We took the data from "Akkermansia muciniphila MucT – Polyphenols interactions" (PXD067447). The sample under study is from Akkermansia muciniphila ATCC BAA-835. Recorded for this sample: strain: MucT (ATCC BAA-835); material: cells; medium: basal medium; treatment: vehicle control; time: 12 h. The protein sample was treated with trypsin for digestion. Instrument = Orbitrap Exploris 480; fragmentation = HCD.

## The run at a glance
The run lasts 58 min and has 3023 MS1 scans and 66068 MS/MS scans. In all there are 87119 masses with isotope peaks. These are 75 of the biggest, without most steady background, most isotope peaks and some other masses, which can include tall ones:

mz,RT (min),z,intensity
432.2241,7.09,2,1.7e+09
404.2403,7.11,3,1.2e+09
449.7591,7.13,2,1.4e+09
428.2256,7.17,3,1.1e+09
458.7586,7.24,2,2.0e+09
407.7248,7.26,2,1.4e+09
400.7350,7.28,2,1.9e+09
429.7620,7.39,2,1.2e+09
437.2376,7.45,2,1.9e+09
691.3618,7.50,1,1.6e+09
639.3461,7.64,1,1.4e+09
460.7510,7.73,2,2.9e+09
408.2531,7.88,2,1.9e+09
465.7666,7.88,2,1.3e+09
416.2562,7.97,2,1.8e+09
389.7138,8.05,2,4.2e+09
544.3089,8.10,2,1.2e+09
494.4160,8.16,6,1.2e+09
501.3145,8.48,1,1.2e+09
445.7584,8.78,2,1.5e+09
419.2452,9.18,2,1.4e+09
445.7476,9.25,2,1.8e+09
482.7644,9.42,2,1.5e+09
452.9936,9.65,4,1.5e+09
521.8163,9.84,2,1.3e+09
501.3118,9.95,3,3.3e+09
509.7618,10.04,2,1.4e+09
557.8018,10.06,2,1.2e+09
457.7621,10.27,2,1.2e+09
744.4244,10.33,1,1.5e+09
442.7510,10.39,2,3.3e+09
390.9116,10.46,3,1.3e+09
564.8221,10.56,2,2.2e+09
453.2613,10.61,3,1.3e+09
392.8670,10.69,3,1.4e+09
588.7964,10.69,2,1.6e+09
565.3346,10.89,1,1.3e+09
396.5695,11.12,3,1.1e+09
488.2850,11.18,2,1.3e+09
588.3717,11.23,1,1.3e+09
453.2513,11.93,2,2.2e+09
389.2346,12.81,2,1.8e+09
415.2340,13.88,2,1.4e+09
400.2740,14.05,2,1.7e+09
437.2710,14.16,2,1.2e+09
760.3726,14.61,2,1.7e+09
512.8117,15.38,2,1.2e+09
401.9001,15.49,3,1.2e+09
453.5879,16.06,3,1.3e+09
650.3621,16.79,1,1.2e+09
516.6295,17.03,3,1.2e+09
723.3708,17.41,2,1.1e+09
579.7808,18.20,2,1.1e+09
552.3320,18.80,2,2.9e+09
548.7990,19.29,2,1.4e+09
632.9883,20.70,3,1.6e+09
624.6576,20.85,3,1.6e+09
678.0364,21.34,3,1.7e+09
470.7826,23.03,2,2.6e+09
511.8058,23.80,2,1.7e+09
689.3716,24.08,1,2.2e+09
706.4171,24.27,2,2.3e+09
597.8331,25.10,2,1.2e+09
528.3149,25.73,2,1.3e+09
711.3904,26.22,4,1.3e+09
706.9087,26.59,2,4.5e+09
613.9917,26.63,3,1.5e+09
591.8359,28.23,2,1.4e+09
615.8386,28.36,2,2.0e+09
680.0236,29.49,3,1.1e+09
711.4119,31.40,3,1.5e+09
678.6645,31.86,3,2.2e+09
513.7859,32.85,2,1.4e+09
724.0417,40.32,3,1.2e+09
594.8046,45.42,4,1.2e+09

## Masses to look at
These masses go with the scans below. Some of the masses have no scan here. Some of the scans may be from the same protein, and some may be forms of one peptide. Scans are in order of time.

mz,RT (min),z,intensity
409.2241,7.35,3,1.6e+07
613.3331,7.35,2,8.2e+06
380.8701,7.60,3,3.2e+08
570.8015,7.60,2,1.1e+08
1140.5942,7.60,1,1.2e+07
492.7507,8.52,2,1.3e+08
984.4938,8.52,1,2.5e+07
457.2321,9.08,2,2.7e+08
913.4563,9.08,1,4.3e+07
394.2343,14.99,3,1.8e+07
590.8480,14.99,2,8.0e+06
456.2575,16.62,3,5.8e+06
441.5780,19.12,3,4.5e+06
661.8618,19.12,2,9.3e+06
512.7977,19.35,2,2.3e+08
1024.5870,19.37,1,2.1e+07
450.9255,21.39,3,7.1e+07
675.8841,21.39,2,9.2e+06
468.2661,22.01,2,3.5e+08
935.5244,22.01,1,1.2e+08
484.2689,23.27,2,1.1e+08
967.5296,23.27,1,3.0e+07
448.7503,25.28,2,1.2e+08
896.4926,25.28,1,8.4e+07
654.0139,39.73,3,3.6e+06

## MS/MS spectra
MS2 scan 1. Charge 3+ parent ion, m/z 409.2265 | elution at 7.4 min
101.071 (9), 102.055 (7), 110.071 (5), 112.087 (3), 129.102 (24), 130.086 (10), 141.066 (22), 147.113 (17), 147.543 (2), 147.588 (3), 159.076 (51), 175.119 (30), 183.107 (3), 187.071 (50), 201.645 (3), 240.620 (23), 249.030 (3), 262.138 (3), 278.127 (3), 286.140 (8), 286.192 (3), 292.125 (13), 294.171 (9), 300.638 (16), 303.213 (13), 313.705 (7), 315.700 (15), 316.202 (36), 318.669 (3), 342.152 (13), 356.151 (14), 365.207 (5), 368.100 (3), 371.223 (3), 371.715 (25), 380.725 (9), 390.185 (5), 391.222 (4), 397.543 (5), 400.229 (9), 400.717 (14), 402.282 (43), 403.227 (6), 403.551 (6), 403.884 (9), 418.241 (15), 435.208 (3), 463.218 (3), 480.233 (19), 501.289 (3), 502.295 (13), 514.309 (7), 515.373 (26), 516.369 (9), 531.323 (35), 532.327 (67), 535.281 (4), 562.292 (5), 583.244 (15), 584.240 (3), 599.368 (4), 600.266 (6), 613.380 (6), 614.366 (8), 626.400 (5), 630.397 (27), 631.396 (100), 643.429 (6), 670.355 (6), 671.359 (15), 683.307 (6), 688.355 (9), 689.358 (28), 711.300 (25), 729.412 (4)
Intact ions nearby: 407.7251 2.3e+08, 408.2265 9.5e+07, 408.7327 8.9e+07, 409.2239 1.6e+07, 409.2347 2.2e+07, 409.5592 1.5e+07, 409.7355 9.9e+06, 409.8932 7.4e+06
Call: RHADCQIVKR (prob. 99%)
From: Large ribosomal subunit protein bL36 (rpmJ, B2ULH4)
Ion assignments:
* 402.282 = y3
* 175.119 = y1
* 515.373 = y4
* 711.300 = b6
* 240.620 = b4^2
* 480.233 = b4
* 583.244 = b5
* 356.151 = b6^2
* 303.213 = y2
* 292.125 = b5^2
* 403.884 = p-17^3 13C
* 101.071 = imm Q
* 294.171 = b2
* 313.705 = y5-17^2
* 403.551 = p-17^3
* 403.227 = p-18^3
* 683.307 = a6
* 643.429 = y5
* 110.071 = imm H
* 365.207 = b3
* 626.400 = y5-17
* 729.412 = y6-17
* 535.281 = y9^2
* 183.107 = b3^2
* 112.087 = imm R-17
* 147.588 = b2^2
* 201.645 = y3^2
* 286.192 = y2-17

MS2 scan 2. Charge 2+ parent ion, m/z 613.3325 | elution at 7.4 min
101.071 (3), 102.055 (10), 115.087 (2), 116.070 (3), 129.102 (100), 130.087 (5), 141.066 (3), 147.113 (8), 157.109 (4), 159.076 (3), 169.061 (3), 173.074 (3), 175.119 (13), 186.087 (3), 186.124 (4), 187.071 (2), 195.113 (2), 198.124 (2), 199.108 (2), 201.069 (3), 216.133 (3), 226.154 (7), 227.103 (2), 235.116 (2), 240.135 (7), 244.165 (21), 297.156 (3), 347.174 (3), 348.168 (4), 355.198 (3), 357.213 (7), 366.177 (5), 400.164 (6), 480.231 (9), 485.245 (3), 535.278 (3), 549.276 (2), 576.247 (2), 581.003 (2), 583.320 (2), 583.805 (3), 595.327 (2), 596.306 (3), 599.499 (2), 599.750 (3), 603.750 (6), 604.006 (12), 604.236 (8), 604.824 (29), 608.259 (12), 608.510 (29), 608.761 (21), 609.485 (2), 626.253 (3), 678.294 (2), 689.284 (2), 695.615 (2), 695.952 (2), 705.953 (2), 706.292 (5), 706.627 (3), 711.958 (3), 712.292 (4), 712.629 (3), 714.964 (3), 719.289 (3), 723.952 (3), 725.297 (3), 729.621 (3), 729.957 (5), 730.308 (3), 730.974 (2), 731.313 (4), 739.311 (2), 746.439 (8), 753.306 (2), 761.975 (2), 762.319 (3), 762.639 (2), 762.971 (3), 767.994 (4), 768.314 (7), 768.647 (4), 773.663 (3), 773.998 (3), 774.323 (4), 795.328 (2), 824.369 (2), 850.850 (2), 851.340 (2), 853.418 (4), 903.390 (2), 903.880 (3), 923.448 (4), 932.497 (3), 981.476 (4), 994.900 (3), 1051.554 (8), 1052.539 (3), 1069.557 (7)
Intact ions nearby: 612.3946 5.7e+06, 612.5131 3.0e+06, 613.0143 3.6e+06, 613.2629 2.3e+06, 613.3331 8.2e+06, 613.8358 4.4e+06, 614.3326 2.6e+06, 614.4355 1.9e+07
The same neutral mass as scan 1, in a different charge state and at about the same time. The peaks in common include scan 1's b4, y1 and y9^2.
Call: RHADCQIVKR (prob. 99%)
From: Large ribosomal subunit protein bL36 (rpmJ, B2ULH4)
Ion assignments:
* 604.824 = p-17^2
* 175.119 = y1
* 480.231 = b4
* 1051.554 = b9
* 746.439 = y6
* 1069.557 = y9
* 157.109 = y1-18
* 923.448 = b8
* 932.497 = y8
* 535.278 = y9^2
* 1052.539 = y9-17
* 101.071 = imm Q
* 824.369 = b7

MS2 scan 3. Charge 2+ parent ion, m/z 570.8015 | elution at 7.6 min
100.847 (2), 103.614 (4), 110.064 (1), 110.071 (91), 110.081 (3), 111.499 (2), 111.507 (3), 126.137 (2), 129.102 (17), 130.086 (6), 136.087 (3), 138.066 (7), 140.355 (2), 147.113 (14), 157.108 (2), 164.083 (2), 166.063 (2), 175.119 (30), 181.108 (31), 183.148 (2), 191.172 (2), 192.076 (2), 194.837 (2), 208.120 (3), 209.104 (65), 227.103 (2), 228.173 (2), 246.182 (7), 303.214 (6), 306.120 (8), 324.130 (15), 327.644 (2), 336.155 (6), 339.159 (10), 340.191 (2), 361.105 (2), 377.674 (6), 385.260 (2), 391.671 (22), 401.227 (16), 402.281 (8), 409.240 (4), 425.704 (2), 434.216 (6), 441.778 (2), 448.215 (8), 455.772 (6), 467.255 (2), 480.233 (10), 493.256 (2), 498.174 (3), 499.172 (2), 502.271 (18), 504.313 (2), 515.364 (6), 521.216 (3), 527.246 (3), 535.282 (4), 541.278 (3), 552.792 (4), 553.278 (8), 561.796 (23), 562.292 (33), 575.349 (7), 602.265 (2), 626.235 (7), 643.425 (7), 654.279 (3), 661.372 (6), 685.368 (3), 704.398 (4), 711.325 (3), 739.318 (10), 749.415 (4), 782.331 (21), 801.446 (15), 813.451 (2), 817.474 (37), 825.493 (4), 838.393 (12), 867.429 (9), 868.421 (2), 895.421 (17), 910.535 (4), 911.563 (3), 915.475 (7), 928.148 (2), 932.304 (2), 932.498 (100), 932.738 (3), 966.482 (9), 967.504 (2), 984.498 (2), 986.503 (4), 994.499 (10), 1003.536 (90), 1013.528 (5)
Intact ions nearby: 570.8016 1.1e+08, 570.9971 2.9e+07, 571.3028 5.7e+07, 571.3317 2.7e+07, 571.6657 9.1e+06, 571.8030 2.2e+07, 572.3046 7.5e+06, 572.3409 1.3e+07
Relative to scan 2, the neutral mass is about 85.06 Da lighter. Recurring here: that scan's y1. Moved by the same mass: that scan's b7 to 739.318 (b6 here), b8 to 838.393 (b7 here), b9 to 966.482 (b8 here).
Call: HADC[+71.0371]QIVKR (prob. 90%)
From: Large ribosomal subunit protein bL36 (rpmJ, B2ULH4)
Ion assignments:
* 932.498 = y7
* 110.071 = imm H
* 1003.536 = y8
* 209.104 = b2
* 817.474 = y6
* 562.292 = p-17^2
* 181.108 = a2
* 175.119 = y1
* 561.796 = p-18^2
* 502.271 = y8^2
* 324.130 = b3
* 838.393 = b7
* 739.318 = b6
* 966.482 = b8
* 306.120 = b3-18
* 402.281 = y3
* 626.235 = b5
* 643.425 = y5
* 915.475 = y7-17
* 303.214 = y2
* 515.364 = y4
* 986.503 = y8-17
* 409.240 = y6^2
* 498.174 = b4
* 711.325 = a6
* 228.173 = internal-VK
* 385.260 = y3-17
* 157.108 = y1-18

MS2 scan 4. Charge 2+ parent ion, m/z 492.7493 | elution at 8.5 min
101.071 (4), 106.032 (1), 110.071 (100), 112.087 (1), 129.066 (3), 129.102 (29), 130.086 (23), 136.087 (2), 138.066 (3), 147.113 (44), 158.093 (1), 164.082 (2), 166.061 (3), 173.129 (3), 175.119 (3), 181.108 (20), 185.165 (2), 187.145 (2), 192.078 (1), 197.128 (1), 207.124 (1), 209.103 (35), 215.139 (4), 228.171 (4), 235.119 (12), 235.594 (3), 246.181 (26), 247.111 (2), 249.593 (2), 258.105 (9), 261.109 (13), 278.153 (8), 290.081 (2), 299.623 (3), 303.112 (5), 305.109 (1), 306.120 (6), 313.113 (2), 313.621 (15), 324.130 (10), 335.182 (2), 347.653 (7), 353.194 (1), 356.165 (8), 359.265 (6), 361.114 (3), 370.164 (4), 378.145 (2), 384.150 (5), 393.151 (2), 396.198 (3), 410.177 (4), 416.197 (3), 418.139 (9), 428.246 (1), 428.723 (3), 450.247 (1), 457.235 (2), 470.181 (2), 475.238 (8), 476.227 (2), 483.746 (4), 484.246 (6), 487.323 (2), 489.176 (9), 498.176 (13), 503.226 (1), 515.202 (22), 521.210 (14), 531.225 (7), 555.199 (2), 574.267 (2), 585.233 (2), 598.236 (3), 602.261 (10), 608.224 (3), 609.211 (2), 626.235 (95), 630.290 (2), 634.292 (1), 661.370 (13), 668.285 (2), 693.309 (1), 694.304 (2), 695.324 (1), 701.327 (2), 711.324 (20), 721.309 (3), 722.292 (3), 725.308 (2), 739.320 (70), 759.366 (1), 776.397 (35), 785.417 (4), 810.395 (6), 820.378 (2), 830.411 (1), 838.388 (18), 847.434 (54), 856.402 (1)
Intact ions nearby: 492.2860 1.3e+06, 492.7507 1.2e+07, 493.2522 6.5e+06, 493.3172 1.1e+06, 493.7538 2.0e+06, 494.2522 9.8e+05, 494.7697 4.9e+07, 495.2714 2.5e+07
Against scan 3, this peptide measures about 156.10 Da lighter. Recurring here: scan 3's b2, b3, b4, b5, b6 and b7. Shifted by that mass: that scan's y2 to 147.113 (y1 here), y3 to 246.181 (y2 here), y4 to 359.265 (y3 here), y5 to 487.323 (y4 here), y6 to 661.370 (y5 here).
Call: HADC[+71.0371]QIVK (prob. 90%)
From: Large ribosomal subunit protein bL36 (rpmJ, B2ULH4)
Ion assignments:
* 110.071 = imm H
* 626.235 = b5
* 739.320 = b6
* 847.434 = y7
* 147.113 = y1
* 776.397 = y6
* 209.103 = b2
* 129.102 = y1-18
* 246.181 = y2
* 130.086 = y1-17
* 181.108 = a2
* 711.324 = a6
* 838.388 = b7
* 313.621 = b5^2
* 498.176 = b4
* 661.370 = y5
* 324.130 = b3
* 418.139 = internal-DC[+71.0371]Q
* 489.176 = internal-ADC[+71.0371]Q
* 531.225 = internal-DC[+71.0371]QI
* 810.395 = a7
* 306.120 = b3-18
* 359.265 = y3
* 303.112 = internal-C[+71.0371]Q
* 483.746 = p-18^2
* 101.071 = imm Q
* 370.164 = b6^2
* 228.171 = y2-18
* 722.292 = b6-17
* 598.236 = a5
* 721.309 = b6-18
* 416.197 = internal-C[+71.0371]QI
* 608.224 = b5-18
* 290.081 = internal-DC[+71.0371]
* 487.323 = y4
* 249.593 = b4^2
* 609.211 = b5-17
* 820.378 = b7-18
* 470.181 = a4
* 759.366 = y6-17
* 830.411 = y7-17
* 305.109 = b5-17^2

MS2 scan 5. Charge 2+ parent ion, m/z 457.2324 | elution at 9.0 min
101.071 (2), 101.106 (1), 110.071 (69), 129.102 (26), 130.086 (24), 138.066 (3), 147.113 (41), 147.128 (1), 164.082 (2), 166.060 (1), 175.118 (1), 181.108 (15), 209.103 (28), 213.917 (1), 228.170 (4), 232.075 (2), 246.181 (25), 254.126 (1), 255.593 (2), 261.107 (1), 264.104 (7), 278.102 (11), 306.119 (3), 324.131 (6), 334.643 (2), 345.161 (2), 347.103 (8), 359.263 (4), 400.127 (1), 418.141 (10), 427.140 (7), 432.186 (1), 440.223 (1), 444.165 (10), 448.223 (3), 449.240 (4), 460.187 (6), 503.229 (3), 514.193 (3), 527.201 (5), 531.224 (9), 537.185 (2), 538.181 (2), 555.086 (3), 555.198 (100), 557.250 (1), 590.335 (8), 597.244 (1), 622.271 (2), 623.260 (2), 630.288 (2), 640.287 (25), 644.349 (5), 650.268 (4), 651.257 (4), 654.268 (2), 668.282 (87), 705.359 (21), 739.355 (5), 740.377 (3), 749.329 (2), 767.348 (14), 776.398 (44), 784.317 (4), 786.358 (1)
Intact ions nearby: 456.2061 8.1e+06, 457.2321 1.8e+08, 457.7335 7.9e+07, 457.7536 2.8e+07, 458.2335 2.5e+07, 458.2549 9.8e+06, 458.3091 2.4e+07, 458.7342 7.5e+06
Against scan 4, the neutral mass is about 71.03 Da lighter. The peaks in common include scan 4's b2, b3, y1, y2 and y3. Shifted by that mass, divided by the ion's charge: that scan's b4 to 427.140, b5 to 555.198, b5^2 to 278.102, b6 to 668.282, b6^2 to 334.643.
Call: HADCQIVK (prob. 99%)
From: Large ribosomal subunit protein bL36 (rpmJ, B2ULH4)
Ion assignments:
* 555.198 = b5
* 668.282 = b6
* 110.071 = imm H
* 776.398 = y7
* 147.113 = y1
* 209.103 = b2
* 129.102 = y1-18
* 246.181 = y2
* 640.287 = a6
* 130.086 = y1-17
* 705.359 = y6
* 181.108 = a2
* 767.348 = b7
* 278.102 = b5^2
* 418.141 = internal-ADCQ
* 347.103 = internal-DCQ
* 590.335 = y5
* 427.140 = b4
* 324.131 = b3
* 460.187 = internal-DCQI
* 527.201 = a5
* 739.355 = a7
* 650.268 = b6-18
* 359.263 = y3
* 651.257 = b6-17
* 228.170 = y2-18
* 306.119 = b3-18
* 448.223 = p-18^2
* 537.185 = b5-18
* 345.161 = internal-CQI
* 334.643 = b6^2
* 232.075 = internal-CQ
* 101.071 = imm Q
* 101.106 = imm K

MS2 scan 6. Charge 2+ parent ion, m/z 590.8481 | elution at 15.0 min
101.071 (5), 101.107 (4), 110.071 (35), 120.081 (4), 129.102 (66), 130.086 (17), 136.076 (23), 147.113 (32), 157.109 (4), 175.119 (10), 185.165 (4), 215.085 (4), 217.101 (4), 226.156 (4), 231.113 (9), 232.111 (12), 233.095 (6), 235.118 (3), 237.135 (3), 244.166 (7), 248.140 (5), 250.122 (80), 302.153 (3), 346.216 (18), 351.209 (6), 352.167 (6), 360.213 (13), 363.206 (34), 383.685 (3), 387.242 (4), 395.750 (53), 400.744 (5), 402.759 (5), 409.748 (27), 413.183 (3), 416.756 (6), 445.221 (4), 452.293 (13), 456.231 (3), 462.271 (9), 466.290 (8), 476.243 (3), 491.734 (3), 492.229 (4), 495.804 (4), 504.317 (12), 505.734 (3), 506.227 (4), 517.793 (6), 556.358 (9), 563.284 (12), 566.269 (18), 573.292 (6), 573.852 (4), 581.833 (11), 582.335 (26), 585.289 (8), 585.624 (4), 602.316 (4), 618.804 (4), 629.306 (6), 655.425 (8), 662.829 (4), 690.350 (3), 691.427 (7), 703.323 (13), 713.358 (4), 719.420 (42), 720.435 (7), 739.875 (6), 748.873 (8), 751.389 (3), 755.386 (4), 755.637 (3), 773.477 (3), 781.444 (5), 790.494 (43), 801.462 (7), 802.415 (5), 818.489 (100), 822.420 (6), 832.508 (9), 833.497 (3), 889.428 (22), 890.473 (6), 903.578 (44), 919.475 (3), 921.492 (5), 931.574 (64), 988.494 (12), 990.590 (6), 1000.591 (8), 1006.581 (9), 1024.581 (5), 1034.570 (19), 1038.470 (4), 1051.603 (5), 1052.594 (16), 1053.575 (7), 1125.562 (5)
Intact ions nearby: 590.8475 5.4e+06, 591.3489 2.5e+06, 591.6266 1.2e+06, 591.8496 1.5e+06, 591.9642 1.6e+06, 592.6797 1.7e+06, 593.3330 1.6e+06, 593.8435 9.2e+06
Call: RKGTLYVICK (prob. 99%)
From: Large ribosomal subunit protein bL36 (rpmJ, B2ULH4)
Ion assignments:
* 818.489 = b7
* 250.122 = y2
* 129.102 = y1-18
* 931.574 = b8
* 903.578 = a8
* 790.494 = a7
* 719.420 = b6
* 363.206 = y3
* 147.113 = y1
* 409.748 = b7^2
* 582.335 = p-17^2
* 136.076 = imm Y
* 130.086 = y1-17
* 360.213 = b6^2
* 232.111 = y2-18
* 462.271 = y4
* 1006.581 = y9-18
* 556.358 = b5
* 466.290 = b8^2
* 801.462 = b7-17
* 691.427 = a6
* 233.095 = y2-17
* 517.793 = b9^2
* 351.209 = b6-18^2
* 400.744 = b7-18^2
* 1024.581 = y9
* 217.101 = internal-IC
* 101.107 = imm K
Looks chimeric with: QFATAQHVSVHGYNGR [z=3] - y1 175.119, y5 566.269, y6 703.323, y8 889.428, y9 988.494, y10 1125.562

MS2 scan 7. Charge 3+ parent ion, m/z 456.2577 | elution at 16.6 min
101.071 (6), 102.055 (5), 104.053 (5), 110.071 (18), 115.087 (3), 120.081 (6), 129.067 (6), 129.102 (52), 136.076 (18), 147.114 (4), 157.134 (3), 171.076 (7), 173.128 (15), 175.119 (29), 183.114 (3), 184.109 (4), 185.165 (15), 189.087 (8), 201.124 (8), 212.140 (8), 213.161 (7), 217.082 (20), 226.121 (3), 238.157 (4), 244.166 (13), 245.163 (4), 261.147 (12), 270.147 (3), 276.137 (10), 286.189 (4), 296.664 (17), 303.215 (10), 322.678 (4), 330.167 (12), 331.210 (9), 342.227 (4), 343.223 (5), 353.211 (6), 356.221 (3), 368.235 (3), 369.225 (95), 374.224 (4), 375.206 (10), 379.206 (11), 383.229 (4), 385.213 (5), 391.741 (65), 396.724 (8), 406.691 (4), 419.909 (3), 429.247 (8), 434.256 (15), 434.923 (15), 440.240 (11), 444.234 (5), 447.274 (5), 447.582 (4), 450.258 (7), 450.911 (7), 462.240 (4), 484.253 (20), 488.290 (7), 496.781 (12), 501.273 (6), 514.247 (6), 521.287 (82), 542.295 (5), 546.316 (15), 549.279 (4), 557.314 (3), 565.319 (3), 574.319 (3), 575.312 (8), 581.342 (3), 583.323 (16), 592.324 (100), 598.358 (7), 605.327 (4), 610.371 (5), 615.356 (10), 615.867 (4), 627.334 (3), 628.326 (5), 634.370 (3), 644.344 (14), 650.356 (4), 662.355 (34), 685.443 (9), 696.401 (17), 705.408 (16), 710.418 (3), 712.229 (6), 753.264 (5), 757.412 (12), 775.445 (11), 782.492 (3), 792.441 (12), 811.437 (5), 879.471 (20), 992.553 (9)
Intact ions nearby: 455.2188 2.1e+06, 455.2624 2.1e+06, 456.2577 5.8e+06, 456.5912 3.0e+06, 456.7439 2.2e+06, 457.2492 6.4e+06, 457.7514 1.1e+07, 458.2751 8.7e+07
Call: M[+15.9949]KVLSSLASMKR (prob. 99%)
From: Large ribosomal subunit protein bL36 (rpmJ, B2ULH4)
Ion assignments:
* 592.324 = y5
* 521.287 = y4
* 662.355 = b6
* 175.119 = y1
* 879.471 = y8
* 296.664 = y5^2
* 705.408 = y6
* 434.256 = y3
* 434.923 = p-64^3
* 546.316 = y10^2
* 173.128 = internal-LS-28
* 185.165 = internal-VL-28
* 644.344 = b6-18
* 496.781 = y9^2
* 792.441 = y7
* 261.147 = y4^2
* 775.445 = b7
* 440.240 = y8^2
* 303.215 = y2
* 375.206 = b3
* 276.137 = b2
* 992.553 = y9
* 212.140 = b2-64
* 201.124 = internal-LS
* 396.724 = y7^2
* 450.258 = p-18^3
* 598.358 = b6-64
* 213.161 = internal-VL
* 488.290 = b4
* 353.211 = y6^2
* 104.053 = imm M
* 286.189 = y2-17
* 322.678 = b6-18^2
* 183.114 = internal-LS-18
* 557.314 = b5-18
* 574.319 = y5-18

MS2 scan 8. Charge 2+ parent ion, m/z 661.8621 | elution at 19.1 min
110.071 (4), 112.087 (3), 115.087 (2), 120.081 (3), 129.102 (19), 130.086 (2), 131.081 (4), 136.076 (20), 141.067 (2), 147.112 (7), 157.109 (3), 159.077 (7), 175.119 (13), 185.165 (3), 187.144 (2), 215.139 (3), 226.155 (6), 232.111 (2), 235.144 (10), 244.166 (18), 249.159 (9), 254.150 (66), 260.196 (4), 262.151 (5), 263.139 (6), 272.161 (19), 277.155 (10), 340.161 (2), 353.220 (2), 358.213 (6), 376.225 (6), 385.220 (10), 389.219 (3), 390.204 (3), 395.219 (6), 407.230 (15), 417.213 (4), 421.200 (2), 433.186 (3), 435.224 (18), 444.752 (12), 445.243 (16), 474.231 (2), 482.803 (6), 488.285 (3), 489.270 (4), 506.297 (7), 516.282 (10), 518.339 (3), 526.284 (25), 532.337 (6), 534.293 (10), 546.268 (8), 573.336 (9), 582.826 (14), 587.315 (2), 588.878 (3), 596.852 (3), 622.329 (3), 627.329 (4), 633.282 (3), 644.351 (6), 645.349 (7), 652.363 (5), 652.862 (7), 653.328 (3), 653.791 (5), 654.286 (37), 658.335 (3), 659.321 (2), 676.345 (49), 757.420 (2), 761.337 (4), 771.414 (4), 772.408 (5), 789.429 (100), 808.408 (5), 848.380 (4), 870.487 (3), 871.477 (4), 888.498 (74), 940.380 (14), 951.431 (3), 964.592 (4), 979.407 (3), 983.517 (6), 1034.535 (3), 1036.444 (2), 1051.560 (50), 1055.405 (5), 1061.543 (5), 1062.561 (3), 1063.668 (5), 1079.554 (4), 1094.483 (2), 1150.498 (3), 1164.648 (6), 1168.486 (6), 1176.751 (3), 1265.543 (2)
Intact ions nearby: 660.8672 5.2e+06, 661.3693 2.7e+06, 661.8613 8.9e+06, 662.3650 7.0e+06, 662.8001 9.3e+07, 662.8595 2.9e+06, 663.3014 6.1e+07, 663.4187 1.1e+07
Call: GTLYVICKSNPK (prob. 99%)
From: Large ribosomal subunit protein bL36 (rpmJ, B2ULH4)
Ion assignments:
* 789.429 = y7
* 888.498 = y8
* 254.150 = b3-18
* 1051.560 = y9
* 676.345 = y6
* 526.284 = y9^2
* 136.076 = imm Y
* 272.161 = b3
* 129.102 = y1-18
* 244.166 = y2
* 435.224 = b4
* 445.243 = y4
* 407.230 = a4
* 582.826 = y10^2
* 444.752 = y8^2
* 277.155 = internal-LY
* 235.144 = internal-YV-28
* 534.293 = b5
* 516.282 = b5-18
* 249.159 = internal-LY-28
* 573.336 = y5
* 159.077 = b2
* 147.112 = y1
* 506.297 = a5
* 263.139 = internal-YV
* 395.219 = y7^2
* 358.213 = y3
* 226.155 = y2-18
* 1164.648 = y10
* 376.225 = internal-LYV
* 772.408 = y7-17
* 1061.543 = b10-18
* 771.414 = y7-18
* 871.477 = y8-17
* 131.081 = a2
* 1079.554 = b10
* 417.213 = b4-18
* 215.139 = internal-TL
* 870.487 = y8-18
* 433.186 = internal-CKSN
* 1034.535 = y9-17
* 658.335 = y6-18
* 659.321 = y6-17
* 130.086 = y1-17
* 141.067 = b2-18
* 187.144 = internal-TL-28
* 232.111 = internal-CK
Looks chimeric with: RLDMMNSMGNR [z=2] - y1 175.119, b3 385.220, b7 848.380, y8 940.380, b9 1036.444, y9 1055.405, y10 1168.486

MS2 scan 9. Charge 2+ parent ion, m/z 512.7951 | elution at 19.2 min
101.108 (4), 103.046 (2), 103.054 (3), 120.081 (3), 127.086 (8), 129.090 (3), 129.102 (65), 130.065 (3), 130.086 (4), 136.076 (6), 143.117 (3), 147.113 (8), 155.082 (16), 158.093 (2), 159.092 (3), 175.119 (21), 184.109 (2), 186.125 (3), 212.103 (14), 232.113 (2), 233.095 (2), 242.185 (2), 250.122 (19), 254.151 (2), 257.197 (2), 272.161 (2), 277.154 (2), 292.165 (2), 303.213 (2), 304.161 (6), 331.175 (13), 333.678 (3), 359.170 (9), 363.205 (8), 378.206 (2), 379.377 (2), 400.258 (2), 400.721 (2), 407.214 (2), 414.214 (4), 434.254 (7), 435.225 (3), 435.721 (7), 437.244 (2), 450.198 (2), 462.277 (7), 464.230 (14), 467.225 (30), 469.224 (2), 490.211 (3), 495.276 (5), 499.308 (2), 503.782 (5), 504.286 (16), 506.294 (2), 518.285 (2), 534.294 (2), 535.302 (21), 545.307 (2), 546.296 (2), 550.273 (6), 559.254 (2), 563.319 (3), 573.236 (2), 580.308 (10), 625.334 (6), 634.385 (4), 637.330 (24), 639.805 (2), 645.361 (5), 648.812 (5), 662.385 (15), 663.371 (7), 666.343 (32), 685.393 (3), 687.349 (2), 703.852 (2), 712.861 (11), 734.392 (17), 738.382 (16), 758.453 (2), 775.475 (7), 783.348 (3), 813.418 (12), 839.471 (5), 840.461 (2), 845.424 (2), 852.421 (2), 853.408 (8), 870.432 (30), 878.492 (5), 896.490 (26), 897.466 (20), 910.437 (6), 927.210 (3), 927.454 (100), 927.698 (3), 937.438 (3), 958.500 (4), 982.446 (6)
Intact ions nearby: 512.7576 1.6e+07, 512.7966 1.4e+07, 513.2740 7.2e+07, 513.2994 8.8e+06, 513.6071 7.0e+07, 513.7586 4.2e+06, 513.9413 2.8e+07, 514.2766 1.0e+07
Relative to scan 6, the neutral mass is about 156.11 Da lighter. Shared peaks include that scan's y1, y2, y3 and y4. Moved by the same mass: that scan's b5 to 400.258 (b4 here), b6 to 563.319 (b5 here), b7 to 662.385 (b6 here), b8 to 775.475 (b7 here).
Call: KGTLYVICK (prob. 99%)
From: Large ribosomal subunit protein bL36 (rpmJ, B2ULH4)
Ion assignments:
* 129.102 = y1-18
* 896.490 = y8
* 250.122 = y2
* 504.286 = p-17^2
* 662.385 = b6
* 363.205 = y3
* 147.113 = y1
* 775.475 = b7
* 462.277 = y4
* 625.334 = y5
* 136.076 = imm Y
* 839.471 = y7
* 878.492 = b8
* 645.361 = b6-17
* 503.782 = p-18^2
* 130.086 = y1-17
* 101.108 = a1
* 563.319 = b5
* 186.125 = b2
* 233.095 = y2-17
* 400.258 = b4
* 545.307 = b5-18
* 546.296 = b5-17
* 758.453 = b7-17
* 232.113 = y2-18
Looks chimeric with: LKKWEDTGLYER [z=3] - y1 175.119, b2 242.185, y2 304.161, y3 467.225, y4 580.308, y5 637.330, y6 738.382, y7 853.408, b8 958.500, y8 982.446

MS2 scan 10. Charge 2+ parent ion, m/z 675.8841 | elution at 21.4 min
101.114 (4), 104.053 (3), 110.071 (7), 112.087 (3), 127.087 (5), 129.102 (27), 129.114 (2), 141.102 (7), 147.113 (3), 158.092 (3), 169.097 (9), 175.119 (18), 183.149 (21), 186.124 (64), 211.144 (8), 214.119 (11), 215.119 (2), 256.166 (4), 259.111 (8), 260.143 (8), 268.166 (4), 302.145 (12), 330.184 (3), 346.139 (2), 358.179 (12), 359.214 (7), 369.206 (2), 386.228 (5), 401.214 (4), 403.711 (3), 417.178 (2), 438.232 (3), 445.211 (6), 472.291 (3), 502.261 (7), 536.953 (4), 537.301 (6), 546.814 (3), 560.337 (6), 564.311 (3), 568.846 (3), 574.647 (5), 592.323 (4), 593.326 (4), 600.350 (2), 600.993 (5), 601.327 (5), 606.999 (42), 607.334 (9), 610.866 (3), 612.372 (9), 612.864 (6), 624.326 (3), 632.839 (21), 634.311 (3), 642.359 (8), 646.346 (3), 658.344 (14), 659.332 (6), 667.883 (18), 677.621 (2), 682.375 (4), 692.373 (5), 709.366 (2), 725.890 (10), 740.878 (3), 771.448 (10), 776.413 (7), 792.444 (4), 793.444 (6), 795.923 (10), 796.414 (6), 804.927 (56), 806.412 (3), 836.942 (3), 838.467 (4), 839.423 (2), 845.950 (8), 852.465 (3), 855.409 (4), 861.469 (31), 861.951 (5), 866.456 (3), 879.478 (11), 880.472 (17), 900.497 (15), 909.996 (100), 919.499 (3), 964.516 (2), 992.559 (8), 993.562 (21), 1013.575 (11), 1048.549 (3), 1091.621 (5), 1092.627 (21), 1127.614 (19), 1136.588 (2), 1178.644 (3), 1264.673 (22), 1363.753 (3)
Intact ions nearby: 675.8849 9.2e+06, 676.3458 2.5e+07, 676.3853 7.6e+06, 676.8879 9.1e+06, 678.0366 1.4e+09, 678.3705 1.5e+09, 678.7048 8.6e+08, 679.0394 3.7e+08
Relative to scan 7, this peptide measures about 16.00 Da lighter. The peaks in common include scan 7's y1, y5, y7, y8 and y9. Moved by the same mass: that scan's b2 to 260.143, b3 to 359.214, b4 to 472.291.
Call: MKVLSSLASMKR (prob. 90%)
From: Large ribosomal subunit protein bL36 (rpmJ, B2ULH4)
Ion assignments:
* 861.469 = y8-18
* 175.119 = y1
* 900.497 = b9-17
* 879.478 = y8
* 992.559 = y9
* 260.143 = b2
* 359.214 = b3
* 537.301 = y10-18^2
* 1091.621 = y10
* 792.444 = y7
* 592.323 = y5
* 158.092 = y1-17
* 472.291 = b4
* 1048.549 = b10
* 112.087 = imm R-17
* 104.053 = imm M
* 129.114 = imm R

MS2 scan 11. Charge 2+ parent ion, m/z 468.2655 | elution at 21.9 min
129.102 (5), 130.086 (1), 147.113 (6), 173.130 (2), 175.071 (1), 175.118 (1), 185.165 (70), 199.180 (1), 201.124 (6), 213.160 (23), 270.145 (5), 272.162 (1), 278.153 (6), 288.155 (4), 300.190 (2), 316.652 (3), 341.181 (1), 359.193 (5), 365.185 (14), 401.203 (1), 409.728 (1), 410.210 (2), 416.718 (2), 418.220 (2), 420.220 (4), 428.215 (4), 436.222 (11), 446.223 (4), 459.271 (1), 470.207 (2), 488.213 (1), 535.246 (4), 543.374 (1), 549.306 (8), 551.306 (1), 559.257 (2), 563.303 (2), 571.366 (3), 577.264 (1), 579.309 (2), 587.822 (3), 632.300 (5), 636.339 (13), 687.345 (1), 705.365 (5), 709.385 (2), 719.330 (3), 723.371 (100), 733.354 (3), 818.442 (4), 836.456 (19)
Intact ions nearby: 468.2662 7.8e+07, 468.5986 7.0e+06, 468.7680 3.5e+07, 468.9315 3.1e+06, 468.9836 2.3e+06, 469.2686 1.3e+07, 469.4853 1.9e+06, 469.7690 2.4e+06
Call: VLSSLASMK (prob. 99%)
From: Large ribosomal subunit protein bL36 (rpmJ, B2ULH4)
Ion assignments:
* 723.371 = y7
* 185.165 = a2
* 213.160 = b2
* 836.456 = y8
* 365.185 = y3
* 636.339 = y6
* 436.222 = y4
* 549.306 = y5
* 278.153 = y2
* 147.113 = y1
* 201.124 = internal-LS
* 705.365 = y7-18
* 129.102 = y1-18
* 270.145 = internal-LSS-18
* 359.193 = internal-SSLA
* 818.442 = y8-18
* 288.155 = internal-LSS
* 173.130 = internal-LS-28
* 300.190 = b3
* 130.086 = y1-17
* 175.071 = internal-SS
* 409.728 = y8-18^2
* 272.162 = internal-SLA
Looks chimeric with: KVVMIISPDSTGR [z=3] - y1 175.118, y4 420.220, y5 535.246, b5 571.366, y6 632.300, y7 719.330

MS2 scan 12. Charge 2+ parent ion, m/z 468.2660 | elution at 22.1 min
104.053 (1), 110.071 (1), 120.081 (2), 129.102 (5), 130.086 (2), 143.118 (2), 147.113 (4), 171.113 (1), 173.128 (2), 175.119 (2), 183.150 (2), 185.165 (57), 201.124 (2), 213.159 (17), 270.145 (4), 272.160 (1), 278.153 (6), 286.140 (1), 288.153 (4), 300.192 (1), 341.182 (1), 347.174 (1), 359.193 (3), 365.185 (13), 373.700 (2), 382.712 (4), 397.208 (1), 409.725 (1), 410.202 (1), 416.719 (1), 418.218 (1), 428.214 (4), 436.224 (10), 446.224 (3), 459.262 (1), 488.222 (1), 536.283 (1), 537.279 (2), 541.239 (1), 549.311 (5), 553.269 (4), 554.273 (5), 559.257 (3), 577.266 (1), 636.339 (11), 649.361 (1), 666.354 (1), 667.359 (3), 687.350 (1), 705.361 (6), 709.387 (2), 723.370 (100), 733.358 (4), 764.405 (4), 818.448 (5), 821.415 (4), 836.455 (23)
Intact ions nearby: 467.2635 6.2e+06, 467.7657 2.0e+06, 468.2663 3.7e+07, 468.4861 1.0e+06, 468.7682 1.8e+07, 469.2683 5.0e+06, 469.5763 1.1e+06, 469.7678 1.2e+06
The same precursor as scan 11 and at about the same time. The peaks in common include scan 11's y1, y2, y3, y4, y5, y6, y7 and y8.
Call: VLSSLASMK (prob. 99%)
From: Large ribosomal subunit protein bL36 (rpmJ, B2ULH4)
Ion assignments:
* 723.370 = y7
* 185.165 = a2
* 836.455 = y8
* 213.159 = b2
* 365.185 = y3
* 636.339 = y6
* 436.224 = y4
* 705.361 = y7-18
* 278.153 = y2
* 549.311 = y5
* 818.448 = y8-18
* 129.102 = y1-18
* 270.145 = internal-LSS-18
* 147.113 = y1
* 288.153 = internal-LSS
* 359.193 = internal-SSLA
* 201.124 = internal-LS
* 173.128 = internal-LS-28
* 130.086 = y1-17
* 409.725 = y8-18^2
* 104.053 = imm M
* 272.160 = internal-SLA
* 300.192 = b3
* 347.174 = y3-18
* 459.262 = p-18^2

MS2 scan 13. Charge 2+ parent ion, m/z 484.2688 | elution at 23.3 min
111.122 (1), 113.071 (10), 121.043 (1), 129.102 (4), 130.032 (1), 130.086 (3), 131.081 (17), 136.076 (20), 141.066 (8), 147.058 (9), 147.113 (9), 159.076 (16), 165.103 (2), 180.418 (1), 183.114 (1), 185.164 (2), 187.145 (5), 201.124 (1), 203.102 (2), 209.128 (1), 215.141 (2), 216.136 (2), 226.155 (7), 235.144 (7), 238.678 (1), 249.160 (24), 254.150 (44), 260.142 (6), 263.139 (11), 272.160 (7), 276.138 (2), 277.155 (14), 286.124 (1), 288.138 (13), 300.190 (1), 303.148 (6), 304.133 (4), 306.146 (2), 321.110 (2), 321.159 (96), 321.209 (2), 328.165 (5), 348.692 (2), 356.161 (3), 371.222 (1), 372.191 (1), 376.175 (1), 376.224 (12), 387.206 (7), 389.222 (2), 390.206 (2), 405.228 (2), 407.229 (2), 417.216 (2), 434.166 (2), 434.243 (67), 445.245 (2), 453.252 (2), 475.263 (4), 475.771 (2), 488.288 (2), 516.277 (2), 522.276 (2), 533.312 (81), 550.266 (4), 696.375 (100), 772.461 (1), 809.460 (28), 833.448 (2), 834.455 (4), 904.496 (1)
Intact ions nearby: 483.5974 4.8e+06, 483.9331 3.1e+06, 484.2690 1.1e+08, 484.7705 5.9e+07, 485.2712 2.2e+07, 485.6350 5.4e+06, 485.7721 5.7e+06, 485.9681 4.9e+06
Relative to scan 8, the neutral mass is about 355.19 Da lighter. Shared peaks include that scan's b2, b3 and y1. Shifted by that mass, divided by the ion's charge: scan 8's y6 to 321.159 (y2 here), y7 to 434.243 (y3 here), y8 to 533.312 (y4 here), y9 to 696.375 (y5 here), y9^2 to 348.692 (y5^2 here).
Call: GTLYVIC[+71.0371]K (prob. 90%)
From: Large ribosomal subunit protein bL36 (rpmJ, B2ULH4)
Ion assignments:
* 696.375 = y5
* 321.159 = y2
* 533.312 = y4
* 434.243 = y3
* 254.150 = b3-18
* 809.460 = y6
* 249.160 = internal-LY-28
* 136.076 = imm Y
* 131.081 = a2
* 159.076 = b2
* 277.155 = internal-LY
* 288.138 = internal-IC[+71.0371]
* 376.224 = internal-LYV
* 263.139 = internal-YV
* 147.113 = y1
* 141.066 = b2-18
* 272.160 = b3
* 235.144 = internal-YV-28
* 387.206 = internal-VIC[+71.0371]
* 303.148 = y2-18
* 260.142 = internal-IC[+71.0371]-28
* 187.145 = internal-TL-28
* 304.133 = y2-17
* 475.263 = p-18^2
* 129.102 = y1-18
* 550.266 = internal-YVIC[+71.0371]
* 130.086 = y1-17
* 348.692 = y5^2
* 417.216 = b4-18
* 516.277 = b5-18
* 215.141 = internal-TL
* 405.228 = y6^2

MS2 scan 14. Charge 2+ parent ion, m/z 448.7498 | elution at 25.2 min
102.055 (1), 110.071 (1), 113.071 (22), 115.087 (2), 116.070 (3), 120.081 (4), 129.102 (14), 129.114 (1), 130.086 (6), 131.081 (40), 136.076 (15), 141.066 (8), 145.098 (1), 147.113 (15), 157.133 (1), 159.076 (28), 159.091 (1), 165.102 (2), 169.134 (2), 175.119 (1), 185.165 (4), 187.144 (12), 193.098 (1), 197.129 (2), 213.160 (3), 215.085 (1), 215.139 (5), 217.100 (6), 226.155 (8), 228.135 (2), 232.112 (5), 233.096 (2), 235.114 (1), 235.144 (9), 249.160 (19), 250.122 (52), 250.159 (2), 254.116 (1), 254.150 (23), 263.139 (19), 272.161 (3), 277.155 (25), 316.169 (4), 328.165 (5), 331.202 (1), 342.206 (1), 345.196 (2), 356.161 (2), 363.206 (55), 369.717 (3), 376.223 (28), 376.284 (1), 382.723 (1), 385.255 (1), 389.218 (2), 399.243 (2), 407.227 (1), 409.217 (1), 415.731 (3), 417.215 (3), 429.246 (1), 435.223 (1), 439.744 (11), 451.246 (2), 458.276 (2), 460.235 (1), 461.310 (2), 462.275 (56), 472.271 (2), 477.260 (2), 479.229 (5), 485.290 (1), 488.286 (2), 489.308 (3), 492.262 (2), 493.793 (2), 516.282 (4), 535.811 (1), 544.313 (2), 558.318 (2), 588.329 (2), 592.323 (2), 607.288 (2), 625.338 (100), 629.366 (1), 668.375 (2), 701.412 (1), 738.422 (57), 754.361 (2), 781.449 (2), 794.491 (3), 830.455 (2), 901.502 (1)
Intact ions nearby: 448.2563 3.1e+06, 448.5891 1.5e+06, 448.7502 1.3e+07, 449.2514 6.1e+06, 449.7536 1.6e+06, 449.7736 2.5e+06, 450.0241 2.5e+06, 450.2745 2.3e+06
Compared with scan 13, the neutral mass is about 71.04 Da lighter. Recurring here: scan 13's b2, b3 and y1. Shifted by that mass: scan 13's y2 to 250.122, y3 to 363.206, y4 to 462.275, y5 to 625.338, y6 to 738.422.
Call: GTLYVICK (prob. 99%)
From: Large ribosomal subunit protein bL36 (rpmJ, B2ULH4)
Ion assignments:
* 625.338 = y5
* 738.422 = y6
* 462.275 = y4
* 363.206 = y3
* 250.122 = y2
* 131.081 = a2
* 376.223 = internal-LYV
* 159.076 = b2
* 277.155 = internal-LY
* 254.150 = b3-18
* 263.139 = internal-YV
* 249.160 = internal-LY-28
* 136.076 = imm Y
* 147.113 = y1
* 129.102 = y1-18
* 187.144 = internal-TL-28
* 439.744 = p-18^2
* 235.144 = internal-YV-28
* 141.066 = b2-18
* 130.086 = y1-17
* 217.100 = internal-IC
* 215.139 = internal-TL
* 479.229 = internal-YVIC
* 232.112 = y2-18
* 516.282 = b5-18
* 185.165 = internal-VI-28
* 316.169 = internal-VIC
* 213.160 = internal-VI
* 417.215 = b4-18
* 369.717 = y6^2
* 489.308 = internal-LYVI
* 272.161 = b3
* 197.129 = internal-TL-18
* 233.096 = y2-17
* 345.196 = y3-18
* 435.223 = b4
* 407.227 = a4
* 629.366 = b6-18

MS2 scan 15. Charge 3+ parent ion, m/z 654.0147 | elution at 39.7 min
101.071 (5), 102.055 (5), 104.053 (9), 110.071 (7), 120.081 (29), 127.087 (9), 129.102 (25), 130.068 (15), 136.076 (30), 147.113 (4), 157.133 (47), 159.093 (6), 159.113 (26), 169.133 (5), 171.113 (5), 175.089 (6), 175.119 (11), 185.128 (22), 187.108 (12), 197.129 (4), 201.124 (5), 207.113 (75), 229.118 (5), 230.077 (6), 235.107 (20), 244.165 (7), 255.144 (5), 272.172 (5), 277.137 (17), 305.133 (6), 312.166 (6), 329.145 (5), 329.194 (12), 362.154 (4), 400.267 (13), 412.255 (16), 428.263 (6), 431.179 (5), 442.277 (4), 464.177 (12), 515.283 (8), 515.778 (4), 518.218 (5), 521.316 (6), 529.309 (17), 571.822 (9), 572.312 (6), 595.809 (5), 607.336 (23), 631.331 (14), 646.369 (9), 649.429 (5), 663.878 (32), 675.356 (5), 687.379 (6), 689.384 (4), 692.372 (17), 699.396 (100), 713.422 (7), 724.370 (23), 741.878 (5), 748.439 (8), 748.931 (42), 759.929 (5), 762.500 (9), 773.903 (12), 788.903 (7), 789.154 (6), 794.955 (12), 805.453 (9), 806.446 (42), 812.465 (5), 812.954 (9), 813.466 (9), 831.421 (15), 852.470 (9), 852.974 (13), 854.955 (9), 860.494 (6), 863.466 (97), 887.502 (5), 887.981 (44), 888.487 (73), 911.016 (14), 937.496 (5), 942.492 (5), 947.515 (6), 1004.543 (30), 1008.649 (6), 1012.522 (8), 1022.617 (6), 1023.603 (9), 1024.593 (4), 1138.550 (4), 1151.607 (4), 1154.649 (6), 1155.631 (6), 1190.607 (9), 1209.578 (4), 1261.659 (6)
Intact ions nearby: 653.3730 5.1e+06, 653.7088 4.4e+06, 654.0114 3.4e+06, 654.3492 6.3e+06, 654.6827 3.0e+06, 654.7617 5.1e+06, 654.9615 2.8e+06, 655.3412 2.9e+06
Call: SFNDVALALARDTAGSVPR (prob. 98%)
From: Serine-type D-Ala-D-Ala carboxypeptidase (Amuc_0444, B2UNH0)
Ion assignments:
* 699.396 = y14^2
* 863.466 = y17^2
* 207.113 = a2
* 748.931 = y15^2
* 806.446 = y16^2
* 663.878 = y13^2
* 120.081 = imm F
* 607.336 = y12^2
* 235.107 = b2
* 464.177 = b4
* 175.119 = y1
* 854.955 = y17-17^2
* 571.822 = y11^2
* 1012.522 = y10-17
* 687.379 = y7
* 272.172 = y2
* 329.145 = internal-NDV
* 255.144 = y2-17
Looks chimeric with: AIADATRLPIMLYSIPGR [z=3] - b2 185.128, y3 329.194, y4 442.277, y5 529.309, y6 692.372, y7 805.453, b8 812.465

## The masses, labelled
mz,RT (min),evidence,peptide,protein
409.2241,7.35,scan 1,RHADCQIVKR,rpmJ
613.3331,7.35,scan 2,RHADCQIVKR,rpmJ
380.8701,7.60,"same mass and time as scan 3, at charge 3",HADC[+71.0371]QIVKR,rpmJ
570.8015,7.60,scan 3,HADC[+71.0371]QIVKR,rpmJ
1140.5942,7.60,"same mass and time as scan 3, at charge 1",HADC[+71.0371]QIVKR,rpmJ
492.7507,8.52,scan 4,HADC[+71.0371]QIVK,rpmJ
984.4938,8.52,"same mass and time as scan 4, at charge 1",HADC[+71.0371]QIVK,rpmJ
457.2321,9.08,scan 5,HADCQIVK,rpmJ
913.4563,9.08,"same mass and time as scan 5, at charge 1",HADCQIVK,rpmJ
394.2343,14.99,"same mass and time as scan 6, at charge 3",RKGTLYVICK,rpmJ
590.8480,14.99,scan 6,RKGTLYVICK,rpmJ
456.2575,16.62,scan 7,M[+15.9949]KVLSSLASMKR,rpmJ
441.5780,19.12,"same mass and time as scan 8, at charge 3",GTLYVICKSNPK,rpmJ
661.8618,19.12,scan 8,GTLYVICKSNPK,rpmJ
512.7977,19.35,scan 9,KGTLYVICK,rpmJ
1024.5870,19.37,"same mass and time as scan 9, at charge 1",KGTLYVICK,rpmJ
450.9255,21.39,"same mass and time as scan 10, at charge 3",MKVLSSLASMKR,rpmJ
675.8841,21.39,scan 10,MKVLSSLASMKR,rpmJ
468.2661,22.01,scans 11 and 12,VLSSLASMK,rpmJ
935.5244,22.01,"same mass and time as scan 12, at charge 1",VLSSLASMK,rpmJ
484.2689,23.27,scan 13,GTLYVIC[+71.0371]K,rpmJ
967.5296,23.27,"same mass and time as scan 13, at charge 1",GTLYVIC[+71.0371]K,rpmJ
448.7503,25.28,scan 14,GTLYVICK,rpmJ
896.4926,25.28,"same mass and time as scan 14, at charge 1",GTLYVICK,rpmJ
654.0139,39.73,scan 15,SFNDVALALARDTAGSVPR,Serine-type D-Ala-D-Ala carboxypeptidase (B2UNH0)

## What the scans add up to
- Scans 1, 2, 3, 4, 5, 6, 7, 8, 9, 10, 11, 12, 13 and 14: 9 peptides of Large ribosomal subunit protein bL36 (rpmJ, B2ULH4). These scans cover residues 91-125 of its 144 residues.